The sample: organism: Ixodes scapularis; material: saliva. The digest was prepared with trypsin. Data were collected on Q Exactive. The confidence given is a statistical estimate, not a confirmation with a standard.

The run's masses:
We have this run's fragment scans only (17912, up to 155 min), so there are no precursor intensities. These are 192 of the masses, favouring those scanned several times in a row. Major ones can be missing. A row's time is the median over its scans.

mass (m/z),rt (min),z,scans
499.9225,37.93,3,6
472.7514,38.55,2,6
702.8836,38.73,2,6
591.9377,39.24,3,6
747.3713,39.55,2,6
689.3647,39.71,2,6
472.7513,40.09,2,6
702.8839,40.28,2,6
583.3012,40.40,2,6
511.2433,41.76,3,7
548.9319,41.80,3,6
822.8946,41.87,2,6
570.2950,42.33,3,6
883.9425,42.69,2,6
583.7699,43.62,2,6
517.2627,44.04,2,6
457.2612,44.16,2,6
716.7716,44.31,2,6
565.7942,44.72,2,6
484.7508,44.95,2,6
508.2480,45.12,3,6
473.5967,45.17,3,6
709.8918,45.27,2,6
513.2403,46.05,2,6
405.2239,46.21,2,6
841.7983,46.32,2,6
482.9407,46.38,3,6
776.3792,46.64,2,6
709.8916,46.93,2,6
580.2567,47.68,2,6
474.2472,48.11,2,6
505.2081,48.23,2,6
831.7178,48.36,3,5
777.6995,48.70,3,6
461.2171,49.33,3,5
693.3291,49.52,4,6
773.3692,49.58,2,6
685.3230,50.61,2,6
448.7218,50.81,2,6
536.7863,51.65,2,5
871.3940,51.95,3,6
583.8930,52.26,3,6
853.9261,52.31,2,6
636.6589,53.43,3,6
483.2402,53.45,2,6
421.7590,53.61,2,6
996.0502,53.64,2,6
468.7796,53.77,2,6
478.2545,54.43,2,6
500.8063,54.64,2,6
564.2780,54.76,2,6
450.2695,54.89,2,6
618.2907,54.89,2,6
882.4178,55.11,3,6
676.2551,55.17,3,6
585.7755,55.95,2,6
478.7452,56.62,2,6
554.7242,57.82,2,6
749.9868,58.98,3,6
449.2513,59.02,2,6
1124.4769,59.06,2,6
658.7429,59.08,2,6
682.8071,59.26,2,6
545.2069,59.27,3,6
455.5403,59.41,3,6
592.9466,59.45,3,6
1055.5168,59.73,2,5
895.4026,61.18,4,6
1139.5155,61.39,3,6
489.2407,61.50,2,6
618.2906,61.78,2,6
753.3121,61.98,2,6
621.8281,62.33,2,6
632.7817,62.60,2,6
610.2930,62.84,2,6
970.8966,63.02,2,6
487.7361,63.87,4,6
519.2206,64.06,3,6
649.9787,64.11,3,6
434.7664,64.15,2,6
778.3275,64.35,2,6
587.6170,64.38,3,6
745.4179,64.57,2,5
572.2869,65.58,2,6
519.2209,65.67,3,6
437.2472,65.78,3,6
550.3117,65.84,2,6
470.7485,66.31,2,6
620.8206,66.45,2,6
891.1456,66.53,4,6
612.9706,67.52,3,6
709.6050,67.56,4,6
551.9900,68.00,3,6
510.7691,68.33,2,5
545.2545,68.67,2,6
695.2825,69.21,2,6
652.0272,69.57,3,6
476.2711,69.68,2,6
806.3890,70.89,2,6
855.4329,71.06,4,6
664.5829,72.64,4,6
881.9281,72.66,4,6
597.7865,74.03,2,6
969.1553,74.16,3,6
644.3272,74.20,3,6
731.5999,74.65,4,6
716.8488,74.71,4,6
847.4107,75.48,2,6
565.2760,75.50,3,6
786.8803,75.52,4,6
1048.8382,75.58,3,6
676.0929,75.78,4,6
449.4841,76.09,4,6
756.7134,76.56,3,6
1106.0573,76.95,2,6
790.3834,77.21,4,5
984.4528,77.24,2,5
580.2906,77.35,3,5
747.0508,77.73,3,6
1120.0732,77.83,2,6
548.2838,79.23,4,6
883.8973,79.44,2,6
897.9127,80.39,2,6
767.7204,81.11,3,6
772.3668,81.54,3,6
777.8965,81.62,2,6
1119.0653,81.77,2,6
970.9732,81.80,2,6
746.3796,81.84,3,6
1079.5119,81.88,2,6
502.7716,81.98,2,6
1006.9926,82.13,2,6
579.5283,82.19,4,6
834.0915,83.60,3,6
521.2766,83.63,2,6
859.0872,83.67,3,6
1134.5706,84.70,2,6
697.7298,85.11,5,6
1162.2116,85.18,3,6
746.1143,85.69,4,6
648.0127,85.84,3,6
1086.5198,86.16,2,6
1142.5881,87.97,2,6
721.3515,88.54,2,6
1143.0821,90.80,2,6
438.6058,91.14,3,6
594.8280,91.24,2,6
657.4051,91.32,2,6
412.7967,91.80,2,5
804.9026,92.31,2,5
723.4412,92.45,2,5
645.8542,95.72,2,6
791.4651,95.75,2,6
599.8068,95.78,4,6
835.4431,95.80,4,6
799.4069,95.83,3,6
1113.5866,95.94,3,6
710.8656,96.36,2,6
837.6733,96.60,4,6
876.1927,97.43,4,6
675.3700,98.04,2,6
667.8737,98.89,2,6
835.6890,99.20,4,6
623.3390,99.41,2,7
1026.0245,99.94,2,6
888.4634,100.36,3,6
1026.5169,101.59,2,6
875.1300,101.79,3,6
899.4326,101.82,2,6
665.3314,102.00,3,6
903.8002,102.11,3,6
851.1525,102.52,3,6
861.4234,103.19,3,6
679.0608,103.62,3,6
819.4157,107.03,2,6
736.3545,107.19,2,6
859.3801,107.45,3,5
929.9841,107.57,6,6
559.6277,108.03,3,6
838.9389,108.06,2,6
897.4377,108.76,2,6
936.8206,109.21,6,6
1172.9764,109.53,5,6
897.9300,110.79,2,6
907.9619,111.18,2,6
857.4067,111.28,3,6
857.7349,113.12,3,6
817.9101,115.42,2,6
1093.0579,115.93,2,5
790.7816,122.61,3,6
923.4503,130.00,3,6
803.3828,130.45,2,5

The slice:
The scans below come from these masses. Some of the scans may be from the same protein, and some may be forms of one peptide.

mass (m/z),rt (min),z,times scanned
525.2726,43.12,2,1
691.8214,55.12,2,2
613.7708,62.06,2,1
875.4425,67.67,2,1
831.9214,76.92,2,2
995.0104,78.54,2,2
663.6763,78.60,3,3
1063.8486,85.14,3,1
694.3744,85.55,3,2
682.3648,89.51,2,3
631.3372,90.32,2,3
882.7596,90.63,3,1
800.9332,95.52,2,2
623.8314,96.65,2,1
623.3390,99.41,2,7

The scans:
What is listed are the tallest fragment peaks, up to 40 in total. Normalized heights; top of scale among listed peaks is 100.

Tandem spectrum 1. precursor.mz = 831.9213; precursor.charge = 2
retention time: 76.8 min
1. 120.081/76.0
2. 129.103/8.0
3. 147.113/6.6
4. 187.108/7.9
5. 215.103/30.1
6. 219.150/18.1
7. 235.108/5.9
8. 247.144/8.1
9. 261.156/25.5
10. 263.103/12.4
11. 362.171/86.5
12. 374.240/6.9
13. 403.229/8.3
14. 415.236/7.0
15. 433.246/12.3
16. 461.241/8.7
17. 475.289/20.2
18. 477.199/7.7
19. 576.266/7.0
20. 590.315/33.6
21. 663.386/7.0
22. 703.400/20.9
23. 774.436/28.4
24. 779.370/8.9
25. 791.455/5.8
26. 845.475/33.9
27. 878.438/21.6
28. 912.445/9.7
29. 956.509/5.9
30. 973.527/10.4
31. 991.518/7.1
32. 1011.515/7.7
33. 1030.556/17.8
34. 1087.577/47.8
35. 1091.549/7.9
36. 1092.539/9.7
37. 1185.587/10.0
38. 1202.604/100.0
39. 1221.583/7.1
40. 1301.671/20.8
Sequences that fit:
- VDFVDGGQAAIDTINK: near certain
Explained peaks: 147.113 y1, 261.156 y2, 374.240 y3, 475.289 y4, 590.315 y5, 703.400 y6, 774.436 y7, 845.475 y8, 973.527 y9, 1030.556 y10, 1087.577 y11, 1202.604 y12, 1301.671 y13, 215.103 b2, 362.171 b3, 461.241 b4, 576.266 b5, 129.103 y1-H2O, 956.509 y9-NH3, 1185.587 y12-NH3, 187.108 a2, 433.246 a4, 219.150 internal FV-CO, 235.108 internal DF-CO, 247.144 internal FV, 263.103 internal DF, 477.199 internal DFVD, 120.081 immonium F

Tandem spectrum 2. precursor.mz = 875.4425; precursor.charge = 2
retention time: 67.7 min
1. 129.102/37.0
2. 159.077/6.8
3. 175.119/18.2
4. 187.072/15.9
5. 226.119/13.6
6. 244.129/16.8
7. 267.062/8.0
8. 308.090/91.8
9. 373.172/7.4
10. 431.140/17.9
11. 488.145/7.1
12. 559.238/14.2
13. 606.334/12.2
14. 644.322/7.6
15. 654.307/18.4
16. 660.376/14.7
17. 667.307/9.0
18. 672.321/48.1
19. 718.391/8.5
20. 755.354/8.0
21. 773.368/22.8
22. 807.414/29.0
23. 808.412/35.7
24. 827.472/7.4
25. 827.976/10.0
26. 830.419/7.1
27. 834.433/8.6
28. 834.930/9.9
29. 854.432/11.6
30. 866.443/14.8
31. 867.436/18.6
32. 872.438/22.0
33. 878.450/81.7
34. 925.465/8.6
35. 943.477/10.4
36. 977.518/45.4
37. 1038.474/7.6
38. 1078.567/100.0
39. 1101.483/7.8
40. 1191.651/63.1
Sequences that fit:
- GEEDKLTVASNNFGLR: near certain
Explained peaks: 175.119 y1, 606.334 y5, 807.414 y7, 878.450 y8, 977.518 y9, 1078.567 y10, 1191.651 y11, 660.376 y12++, 187.072 b2, 431.140 b4, 559.238 b5, 672.321 b6, 773.368 b7, 872.438 b8, 943.477 b9, 654.307 b6-H2O, 755.354 b7-H2O, 854.432 b8-H2O, 925.465 b9-H2O, 159.077 a2, 644.322 a6, 866.443 precursor-H2O++, 244.129 internal DK, 373.172 internal EDK

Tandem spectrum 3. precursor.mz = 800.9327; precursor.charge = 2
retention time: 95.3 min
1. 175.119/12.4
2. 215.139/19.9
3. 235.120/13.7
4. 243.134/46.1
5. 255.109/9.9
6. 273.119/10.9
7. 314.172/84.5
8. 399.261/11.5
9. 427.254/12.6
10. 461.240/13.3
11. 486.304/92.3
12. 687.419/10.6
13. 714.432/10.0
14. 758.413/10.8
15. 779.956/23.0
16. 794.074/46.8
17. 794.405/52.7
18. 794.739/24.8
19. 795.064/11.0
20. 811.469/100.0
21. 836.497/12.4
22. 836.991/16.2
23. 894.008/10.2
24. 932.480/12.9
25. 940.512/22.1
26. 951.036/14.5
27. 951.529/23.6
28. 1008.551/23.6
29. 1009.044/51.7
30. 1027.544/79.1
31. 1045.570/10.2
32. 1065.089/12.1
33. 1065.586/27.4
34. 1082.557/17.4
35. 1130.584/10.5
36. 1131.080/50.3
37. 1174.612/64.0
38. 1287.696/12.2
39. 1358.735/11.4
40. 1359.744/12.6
Sequences that fit:
- IEALFSEPLDPLTR: near certain
Explained peaks: 175.119 y1, 486.304 y4, 811.469 y7, 940.512 y8, 1027.544 y9, 1174.612 y10, 1287.696 y11, 1358.735 y12, 243.134 b2, 314.172 b3, 427.254 b4, 215.139 a2, 399.261 a4, 461.240 internal EALF, 1359.744 y12 M+1

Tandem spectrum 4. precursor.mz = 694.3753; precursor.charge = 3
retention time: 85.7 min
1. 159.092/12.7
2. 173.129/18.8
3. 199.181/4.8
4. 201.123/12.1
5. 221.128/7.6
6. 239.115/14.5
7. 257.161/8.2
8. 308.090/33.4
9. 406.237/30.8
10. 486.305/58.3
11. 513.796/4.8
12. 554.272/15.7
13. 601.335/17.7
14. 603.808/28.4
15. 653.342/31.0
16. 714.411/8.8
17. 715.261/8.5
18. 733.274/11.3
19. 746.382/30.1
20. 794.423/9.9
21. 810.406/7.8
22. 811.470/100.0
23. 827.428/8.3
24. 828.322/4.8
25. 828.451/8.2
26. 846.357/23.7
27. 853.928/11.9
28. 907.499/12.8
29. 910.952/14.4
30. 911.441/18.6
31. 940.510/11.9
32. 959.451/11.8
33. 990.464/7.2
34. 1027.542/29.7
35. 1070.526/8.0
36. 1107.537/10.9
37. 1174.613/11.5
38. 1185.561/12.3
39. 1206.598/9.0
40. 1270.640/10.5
Relative to scan 3, the neutral mass is about 480.25 Da heavier. The peaks in common include that scan's y4, y7, y8, y9 and y10. Shifted by that mass: that scan's b3 to 794.423 (b7 here), b4 to 907.499 (b8 here).
Sequences that fit:
- THNKIEALFSEPLDPLTR: near certain
Explained peaks: 486.305 y4, 601.335 y5, 714.411 y6, 811.470 y7, 406.237 y7++, 940.510 y8, 1027.542 y9, 1174.613 y10, 239.115 b2, 794.423 b7, 907.499 b8, 1270.640 b11

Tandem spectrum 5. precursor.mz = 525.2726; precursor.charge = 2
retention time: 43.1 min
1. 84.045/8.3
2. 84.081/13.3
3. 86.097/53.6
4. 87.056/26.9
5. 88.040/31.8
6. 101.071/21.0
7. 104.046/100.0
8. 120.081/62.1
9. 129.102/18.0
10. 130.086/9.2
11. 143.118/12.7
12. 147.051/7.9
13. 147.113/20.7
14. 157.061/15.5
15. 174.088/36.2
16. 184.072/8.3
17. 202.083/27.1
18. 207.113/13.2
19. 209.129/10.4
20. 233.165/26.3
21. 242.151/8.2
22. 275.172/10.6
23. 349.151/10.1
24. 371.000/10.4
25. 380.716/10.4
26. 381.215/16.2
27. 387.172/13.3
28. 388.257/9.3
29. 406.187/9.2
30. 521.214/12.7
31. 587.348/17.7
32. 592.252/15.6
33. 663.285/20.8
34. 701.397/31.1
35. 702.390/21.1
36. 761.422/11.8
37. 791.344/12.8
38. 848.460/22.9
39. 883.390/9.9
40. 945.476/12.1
Sequences that fit:
- NSFNAQLQK: near certain
Explained peaks: 147.113 y1, 275.172 y2, 388.257 y3, 587.348 y5, 701.397 y6, 848.460 y7, 202.083 b2, 349.151 b3, 129.102 y1-H2O, 130.086 y1-NH3, 184.072 b2-H2O, 87.056 a1, 174.088 a2, 242.151 internal QL, 84.045 immonium Q-NH3, 84.081 immonium K-NH3, 86.097 immonium L/I, 101.071 immonium Q, 120.081 immonium F

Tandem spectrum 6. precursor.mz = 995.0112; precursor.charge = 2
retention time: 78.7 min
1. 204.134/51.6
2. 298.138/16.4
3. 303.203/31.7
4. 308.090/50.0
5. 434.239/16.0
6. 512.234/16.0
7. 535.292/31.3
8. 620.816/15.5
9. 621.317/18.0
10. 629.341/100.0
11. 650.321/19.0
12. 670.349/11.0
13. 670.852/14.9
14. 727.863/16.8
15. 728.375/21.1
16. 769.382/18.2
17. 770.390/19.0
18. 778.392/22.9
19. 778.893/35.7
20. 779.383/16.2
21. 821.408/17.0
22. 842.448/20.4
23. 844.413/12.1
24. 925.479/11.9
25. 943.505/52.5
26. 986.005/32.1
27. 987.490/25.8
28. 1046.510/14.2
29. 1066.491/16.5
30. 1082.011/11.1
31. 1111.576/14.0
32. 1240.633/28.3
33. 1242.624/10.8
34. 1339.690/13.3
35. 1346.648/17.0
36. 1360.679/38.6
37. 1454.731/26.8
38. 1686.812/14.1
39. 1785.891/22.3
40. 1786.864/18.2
Sequences that fit:
- RPFLN(deam)GGVTPAEVDTMVGK: near certain
Explained peaks: 204.134 y2, 303.203 y3, 434.239 y4, 535.292 y5, 650.321 y6, 1046.510 y10, 1360.679 y14, 629.341 b5, 842.448 b8, 943.505 b9, 1111.576 b11, 1240.633 b12, 620.816 b12++, 1339.690 b13, 670.349 b13++, 1454.731 b14, 727.863 b14++, 778.392 b15++, 1686.812 b16, 1785.891 b17, 925.479 b9-H2O, 769.382 b15-H2O++, 986.005 precursor-H2O++, 298.138 internal PAE, 512.234 internal PAEVD, 621.317 b12++ M+1, 670.852 b13++ M+1, 778.893 b15++ M+1

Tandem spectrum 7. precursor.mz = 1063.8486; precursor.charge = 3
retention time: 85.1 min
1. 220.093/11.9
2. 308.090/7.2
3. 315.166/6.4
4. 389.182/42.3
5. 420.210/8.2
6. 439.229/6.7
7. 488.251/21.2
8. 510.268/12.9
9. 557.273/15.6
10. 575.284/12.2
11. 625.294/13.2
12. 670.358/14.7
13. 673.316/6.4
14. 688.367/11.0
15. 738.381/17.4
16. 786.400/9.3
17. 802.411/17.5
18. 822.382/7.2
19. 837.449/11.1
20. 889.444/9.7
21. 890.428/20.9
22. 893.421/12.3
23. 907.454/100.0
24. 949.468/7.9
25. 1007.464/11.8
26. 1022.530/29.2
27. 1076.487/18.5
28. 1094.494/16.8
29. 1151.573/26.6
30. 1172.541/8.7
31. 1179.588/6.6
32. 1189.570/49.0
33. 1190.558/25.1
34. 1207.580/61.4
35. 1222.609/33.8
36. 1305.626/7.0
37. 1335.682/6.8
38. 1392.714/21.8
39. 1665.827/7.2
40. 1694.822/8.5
Sequences that fit:
- GETQKELYENLGYSNAGLAEGQVLDAYTR: near certain
Explained peaks: 439.229 y3, 510.268 y4, 625.294 y5, 738.381 y6, 837.449 y7, 1022.530 y9, 1151.573 y10, 1222.609 y11, 1335.682 y12, 1392.714 y13, 673.316 b6, 786.400 b7, 949.468 b8, 1305.626 b11

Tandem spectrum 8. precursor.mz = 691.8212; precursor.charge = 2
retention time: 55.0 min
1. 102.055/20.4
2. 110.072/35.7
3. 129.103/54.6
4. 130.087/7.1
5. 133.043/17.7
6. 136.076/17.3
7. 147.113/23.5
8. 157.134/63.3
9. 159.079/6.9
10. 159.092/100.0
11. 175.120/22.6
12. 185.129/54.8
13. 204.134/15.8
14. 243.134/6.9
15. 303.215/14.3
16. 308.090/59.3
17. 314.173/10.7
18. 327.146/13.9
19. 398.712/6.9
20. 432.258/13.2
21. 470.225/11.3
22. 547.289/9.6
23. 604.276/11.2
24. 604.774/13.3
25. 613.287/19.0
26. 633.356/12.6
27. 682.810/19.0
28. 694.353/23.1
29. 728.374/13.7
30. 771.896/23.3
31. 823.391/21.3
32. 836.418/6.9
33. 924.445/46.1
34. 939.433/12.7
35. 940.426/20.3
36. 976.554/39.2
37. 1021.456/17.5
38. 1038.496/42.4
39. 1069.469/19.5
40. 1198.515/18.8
Sequences that fit:
- GTWNTEFDEKR: near certain
Explained peaks: 175.120 y1, 303.215 y2, 432.258 y3, 547.289 y4, 694.353 y5, 823.391 y6, 924.445 y7, 1038.496 y8, 159.079 b2, 604.774 b10++, 1021.456 y8-NH3, 604.276 y9-NH3++, 327.146 b3-H2O, 682.810 precursor-H2O++, 102.055 immonium E, 159.092 immonium W

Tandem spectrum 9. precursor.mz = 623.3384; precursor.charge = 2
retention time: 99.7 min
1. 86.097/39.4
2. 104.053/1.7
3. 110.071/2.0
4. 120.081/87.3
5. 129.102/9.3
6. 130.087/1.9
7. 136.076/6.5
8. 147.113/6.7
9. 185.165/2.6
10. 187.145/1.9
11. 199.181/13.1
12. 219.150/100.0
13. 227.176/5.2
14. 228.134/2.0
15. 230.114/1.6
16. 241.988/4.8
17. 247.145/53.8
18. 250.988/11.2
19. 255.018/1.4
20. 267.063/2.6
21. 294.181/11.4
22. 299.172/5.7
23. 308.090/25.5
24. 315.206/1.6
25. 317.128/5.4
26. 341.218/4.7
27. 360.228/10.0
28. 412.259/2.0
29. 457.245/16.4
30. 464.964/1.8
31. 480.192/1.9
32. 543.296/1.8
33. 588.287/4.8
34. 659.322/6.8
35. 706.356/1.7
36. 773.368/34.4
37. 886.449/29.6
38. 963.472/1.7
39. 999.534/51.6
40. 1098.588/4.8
Sequences that fit:
- FVLLNAMYFK: near certain
Explained peaks: 147.113 y1, 294.181 y2, 457.245 y3, 588.287 y4, 659.322 y5, 773.368 y6, 886.449 y7, 999.534 y8, 247.145 b2, 360.228 b3, 129.102 y1-H2O, 130.087 y1-NH3, 219.150 a2, 199.181 internal LL-CO, 227.176 internal LL, 228.134 internal LN, 299.172 internal LNA, 317.128 internal NAM, 341.218 internal LLN, 412.259 internal LLNA, 480.192 internal NAMY, 86.097 immonium L/I, 104.053 immonium M, 120.081 immonium F, 136.076 immonium Y

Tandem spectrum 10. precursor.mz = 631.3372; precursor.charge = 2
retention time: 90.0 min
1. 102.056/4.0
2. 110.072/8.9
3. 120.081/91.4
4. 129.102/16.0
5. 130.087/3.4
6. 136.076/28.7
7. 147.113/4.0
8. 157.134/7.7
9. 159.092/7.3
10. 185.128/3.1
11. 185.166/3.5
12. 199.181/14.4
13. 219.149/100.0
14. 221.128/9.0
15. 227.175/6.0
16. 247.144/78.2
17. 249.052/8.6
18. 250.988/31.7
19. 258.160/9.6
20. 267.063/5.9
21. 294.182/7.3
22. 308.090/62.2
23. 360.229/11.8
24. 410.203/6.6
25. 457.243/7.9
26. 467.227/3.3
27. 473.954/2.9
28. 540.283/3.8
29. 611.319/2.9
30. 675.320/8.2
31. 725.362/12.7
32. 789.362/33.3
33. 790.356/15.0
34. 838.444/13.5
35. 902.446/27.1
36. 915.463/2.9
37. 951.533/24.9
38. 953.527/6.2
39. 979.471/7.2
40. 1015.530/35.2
Against scan 9, the neutral mass is about 16.00 Da heavier. Shared peaks include that scan's b2, b3, y1, y2 and y3. Shifted by that mass: scan 9's y5 to 675.320, y6 to 789.362, y7 to 902.446, y8 to 1015.530.
Sequences that fit:
- FVLLNAM(ox)YFK: near certain
Explained peaks: 147.113 y1, 294.182 y2, 457.243 y3, 675.320 y5, 789.362 y6, 902.446 y7, 1015.530 y8, 247.144 b2, 360.229 b3, 129.102 y1-H2O, 130.087 y1-NH3, 540.283 y4-CH4SO, 611.319 y5-CH4SO, 725.362 y6-CH4SO, 838.444 y7-CH4SO, 951.533 y8-CH4SO, 219.149 a2, 199.181 internal LL-CO, 227.175 internal LL, 120.081 immonium F, 136.076 immonium Y

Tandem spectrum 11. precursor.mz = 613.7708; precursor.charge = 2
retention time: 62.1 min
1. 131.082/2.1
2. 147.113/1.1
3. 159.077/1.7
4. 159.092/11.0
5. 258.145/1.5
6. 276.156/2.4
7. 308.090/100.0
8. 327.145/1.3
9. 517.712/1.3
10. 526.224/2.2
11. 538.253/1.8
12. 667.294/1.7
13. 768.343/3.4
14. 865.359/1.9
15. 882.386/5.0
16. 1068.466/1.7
Relative to scan 8, this peptide measures about 156.10 Da lighter. Shared peaks include that scan's b2. Shifted by that mass: scan 8's y2 to 147.113 (y1 here), y3 to 276.156 (y2 here), y5 to 538.253 (y4 here), y6 to 667.294 (y5 here), y7 to 768.343 (y6 here).
Sequences that fit:
- GTWNTEFDEK: near certain
Explained peaks: 147.113 y1, 276.156 y2, 538.253 y4, 667.294 y5, 768.343 y6, 882.386 y7, 1068.466 y8, 159.077 b2, 258.145 y2-H2O, 865.359 y7-NH3, 526.224 y8-NH3++, 327.145 b3-H2O, 131.082 a2, 159.092 immonium W

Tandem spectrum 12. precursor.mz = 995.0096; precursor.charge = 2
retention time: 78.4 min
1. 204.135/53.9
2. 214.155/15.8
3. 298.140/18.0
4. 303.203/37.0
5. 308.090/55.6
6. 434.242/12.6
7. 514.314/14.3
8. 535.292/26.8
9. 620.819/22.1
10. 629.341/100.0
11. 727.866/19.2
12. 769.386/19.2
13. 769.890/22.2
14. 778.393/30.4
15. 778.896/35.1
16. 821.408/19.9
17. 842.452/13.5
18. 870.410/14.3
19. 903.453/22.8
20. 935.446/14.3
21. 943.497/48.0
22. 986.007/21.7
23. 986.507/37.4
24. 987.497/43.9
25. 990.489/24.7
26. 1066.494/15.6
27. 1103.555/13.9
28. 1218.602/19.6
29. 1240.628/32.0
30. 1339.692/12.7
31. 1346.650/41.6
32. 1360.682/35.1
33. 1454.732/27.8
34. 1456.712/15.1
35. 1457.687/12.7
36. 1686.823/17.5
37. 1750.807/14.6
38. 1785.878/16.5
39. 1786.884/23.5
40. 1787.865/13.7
Same precursor as scan 6 and at about the same time. Recurring here: that scan's b15++, b16, b17, y2, y3, y4, y5 and y14.
Sequences that fit:
- RPFLN(deam)GGVTPAEVDTMVGK: near certain
Explained peaks: 204.135 y2, 303.203 y3, 434.242 y4, 535.292 y5, 1360.682 y14, 514.314 b4, 629.341 b5, 842.452 b8, 943.497 b9, 1240.628 b12, 620.819 b12++, 1339.692 b13, 1454.732 b14, 727.866 b14++, 778.393 b15++, 1686.823 b16, 1785.878 b17, 1457.687 y15-H2O, 769.386 b15-H2O++, 769.890 b15-NH3++, 986.007 precursor-H2O++, 986.507 precursor-NH3++, 298.140 internal PAE, 778.896 b15++ M+1, 1786.884 b17 M+1

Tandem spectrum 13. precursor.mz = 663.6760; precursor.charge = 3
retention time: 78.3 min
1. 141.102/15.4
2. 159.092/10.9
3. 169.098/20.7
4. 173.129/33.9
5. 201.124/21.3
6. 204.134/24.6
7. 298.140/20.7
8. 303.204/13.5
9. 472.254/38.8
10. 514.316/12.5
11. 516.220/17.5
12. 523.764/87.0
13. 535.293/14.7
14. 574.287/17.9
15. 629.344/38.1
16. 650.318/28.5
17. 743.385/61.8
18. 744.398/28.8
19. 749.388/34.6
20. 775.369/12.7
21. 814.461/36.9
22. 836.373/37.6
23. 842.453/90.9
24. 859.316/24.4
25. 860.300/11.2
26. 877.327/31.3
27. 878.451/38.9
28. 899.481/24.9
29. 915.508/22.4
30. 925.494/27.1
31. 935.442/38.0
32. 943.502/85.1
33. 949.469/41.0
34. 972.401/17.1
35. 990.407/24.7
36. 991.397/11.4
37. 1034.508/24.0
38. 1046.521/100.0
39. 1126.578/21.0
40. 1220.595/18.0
The same neutral mass as scan 12, in a different charge state and at about the same time. The peaks in common include scan 12's b4, b5, b8, b9, y2, y3 and y5.
Sequences that fit:
- RPFLN(deam)GGVTPAEVDTMVGK: near certain
Explained peaks: 204.134 y2, 303.204 y3, 535.293 y5, 650.318 y6, 749.388 y7, 949.469 y9, 1046.521 y10, 523.764 y10++, 574.287 y11++, 514.316 b4, 629.344 b5, 743.385 b7, 842.453 b8, 943.502 b9, 472.254 b9++, 925.494 b9-H2O, 814.461 a8, 915.508 a9, 141.102 internal PA-CO, 169.098 internal PA, 173.129 internal VT-CO, 201.124 internal VT, 298.140 internal PAE

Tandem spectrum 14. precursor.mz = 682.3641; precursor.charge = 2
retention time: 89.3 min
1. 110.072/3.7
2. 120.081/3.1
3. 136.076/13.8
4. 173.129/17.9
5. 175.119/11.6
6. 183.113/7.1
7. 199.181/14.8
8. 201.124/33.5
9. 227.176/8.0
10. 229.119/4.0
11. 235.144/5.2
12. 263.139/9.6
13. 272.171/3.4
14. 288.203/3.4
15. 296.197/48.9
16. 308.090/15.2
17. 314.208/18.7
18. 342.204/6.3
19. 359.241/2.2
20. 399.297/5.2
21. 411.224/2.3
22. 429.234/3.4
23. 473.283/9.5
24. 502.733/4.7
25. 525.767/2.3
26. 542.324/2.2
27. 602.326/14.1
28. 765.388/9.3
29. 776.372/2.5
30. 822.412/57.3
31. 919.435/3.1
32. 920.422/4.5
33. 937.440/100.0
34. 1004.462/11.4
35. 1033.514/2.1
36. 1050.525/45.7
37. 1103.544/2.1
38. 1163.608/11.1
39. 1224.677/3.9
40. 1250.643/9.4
Sequences that fit:
- LSLLDGYENALR: near certain
Explained peaks: 175.119 y1, 288.203 y2, 359.241 y3, 473.283 y4, 602.326 y5, 765.388 y6, 822.412 y7, 937.440 y8, 1050.525 y9, 525.767 y9++, 1163.608 y10, 1250.643 y11, 201.124 b2, 314.208 b3, 542.324 b5, 919.435 y8-H2O, 183.113 b2-H2O, 296.197 b3-H2O, 173.129 a2, 199.181 internal LL-CO, 227.176 internal LL, 229.119 internal LD, 342.204 internal LLD, 429.234 internal SLLD, 136.076 immonium Y

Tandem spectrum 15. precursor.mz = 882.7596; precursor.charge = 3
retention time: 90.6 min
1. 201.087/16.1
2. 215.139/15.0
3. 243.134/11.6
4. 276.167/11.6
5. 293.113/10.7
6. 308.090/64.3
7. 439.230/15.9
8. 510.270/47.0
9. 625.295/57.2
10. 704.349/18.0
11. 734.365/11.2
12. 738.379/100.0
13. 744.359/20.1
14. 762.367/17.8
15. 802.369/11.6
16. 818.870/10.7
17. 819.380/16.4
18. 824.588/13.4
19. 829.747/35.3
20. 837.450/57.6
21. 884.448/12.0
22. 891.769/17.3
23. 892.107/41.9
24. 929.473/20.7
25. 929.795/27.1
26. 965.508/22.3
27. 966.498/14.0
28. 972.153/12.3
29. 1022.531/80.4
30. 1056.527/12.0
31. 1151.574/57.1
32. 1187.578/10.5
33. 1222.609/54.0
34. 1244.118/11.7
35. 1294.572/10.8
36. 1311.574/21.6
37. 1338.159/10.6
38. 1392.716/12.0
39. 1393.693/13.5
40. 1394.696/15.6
Against scan 7, this peptide measures about 543.27 Da lighter. Recurring here: scan 7's y4, y5, y6, y7, y9, y10, y11 and y13. Moved by the same mass: that scan's b7 to 243.134 (b2 here), b11 to 762.367 (b6 here).
Sequences that fit:
- ELYENLGYSNAGLAEGQVLDAYTR: near certain
Explained peaks: 276.167 y2, 439.230 y3, 510.270 y4, 625.295 y5, 738.379 y6, 837.450 y7, 965.508 y8, 1022.531 y9, 1151.574 y10, 1222.609 y11, 1392.716 y13, 1056.527 y20++, 243.134 b2, 762.367 b6, 744.359 b6-H2O, 802.369 b7-NH3, 1294.572 b12-NH3, 215.139 a2, 201.087 internal AE, 293.113 internal YE

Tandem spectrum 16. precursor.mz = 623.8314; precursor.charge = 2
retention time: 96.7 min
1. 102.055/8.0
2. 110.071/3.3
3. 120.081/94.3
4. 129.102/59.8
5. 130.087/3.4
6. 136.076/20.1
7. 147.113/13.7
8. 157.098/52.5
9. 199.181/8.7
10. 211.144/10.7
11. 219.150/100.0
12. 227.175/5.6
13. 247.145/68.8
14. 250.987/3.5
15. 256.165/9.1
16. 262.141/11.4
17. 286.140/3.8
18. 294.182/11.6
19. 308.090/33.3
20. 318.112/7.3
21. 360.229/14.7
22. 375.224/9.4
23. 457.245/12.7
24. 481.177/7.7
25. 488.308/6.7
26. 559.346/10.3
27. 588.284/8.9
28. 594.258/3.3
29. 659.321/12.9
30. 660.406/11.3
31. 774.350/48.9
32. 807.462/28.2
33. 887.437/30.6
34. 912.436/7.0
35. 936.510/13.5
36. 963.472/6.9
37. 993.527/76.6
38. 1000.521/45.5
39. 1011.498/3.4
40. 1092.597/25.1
Compared with scan 9, the neutral mass is about 0.99 Da heavier. The peaks in common include that scan's b2, b3, y1, y2, y3, y4 and y5. Moved by the same mass: that scan's y6 to 774.350, y7 to 887.437, y8 to 1000.521.
Sequences that fit:
- FVLLN(deam)AMYFK: near certain
Explained peaks: 147.113 y1, 294.182 y2, 457.245 y3, 588.284 y4, 659.321 y5, 774.350 y6, 887.437 y7, 1000.521 y8, 247.145 b2, 360.229 b3, 129.102 y1-H2O, 130.087 y1-NH3, 219.150 a2, 199.181 internal LL-CO, 227.175 internal LL, 318.112 internal N(deam)AM, 481.177 internal N(deam)AMY, 120.081 immonium F, 136.076 immonium Y

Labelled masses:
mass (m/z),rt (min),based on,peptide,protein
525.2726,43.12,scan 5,NSFNAQLQK,Blood meal-induced serine protease inhibitor (A0A068EU07)
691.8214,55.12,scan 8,GTWNTEFDEKR,Blood meal-induced serine protease inhibitor (A0A068EU07)
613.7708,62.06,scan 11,GTWNTEFDEK,Blood meal-induced serine protease inhibitor (A0A068EU07)
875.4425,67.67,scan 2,GEEDKLTVASNNFGLR,Blood meal-induced serine protease inhibitor (A0A068EU07)
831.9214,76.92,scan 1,VDFVDGGQAAIDTINK,Blood meal-induced serine protease inhibitor (A0A068EU07)
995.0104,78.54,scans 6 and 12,RPFLN(deam)GGVTPAEVDTMVGK,Blood meal-induced serine protease inhibitor (A0A068EU07)
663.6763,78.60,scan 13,RPFLN(deam)GGVTPAEVDTMVGK,Blood meal-induced serine protease inhibitor (A0A068EU07)
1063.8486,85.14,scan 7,GETQKELYENLGYSNAGLAEGQVLDAYTR,Blood meal-induced serine protease inhibitor (A0A068EU07)
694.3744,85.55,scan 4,THNKIEALFSEPLDPLTR,Blood meal-induced serine protease inhibitor (A0A068EU07)
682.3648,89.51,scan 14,LSLLDGYENALR,Blood meal-induced serine protease inhibitor (A0A068EU07)
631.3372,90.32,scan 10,FVLLNAM(ox)YFK,Blood meal-induced serine protease inhibitor (A0A068EU07)
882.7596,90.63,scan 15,ELYENLGYSNAGLAEGQVLDAYTR,Blood meal-induced serine protease inhibitor (A0A068EU07)
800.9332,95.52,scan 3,IEALFSEPLDPLTR,Blood meal-induced serine protease inhibitor (A0A068EU07)
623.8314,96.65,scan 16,FVLLN(deam)AMYFK,Blood meal-induced serine protease inhibitor (A0A068EU07)
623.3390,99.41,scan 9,FVLLNAMYFK,Blood meal-induced serine protease inhibitor (A0A068EU07)

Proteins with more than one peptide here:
- Scans 1, 2, 3, 4, 5, 6, 7, 8, 9, 10, 11, 12, 13, 14, 15 and 16: 12 peptides of Blood meal-induced serine protease inhibitor (A0A068EU07). These scans cover residues 17-32, 65-93, 119-155, 161-199 and 203-221 of its 392 residues.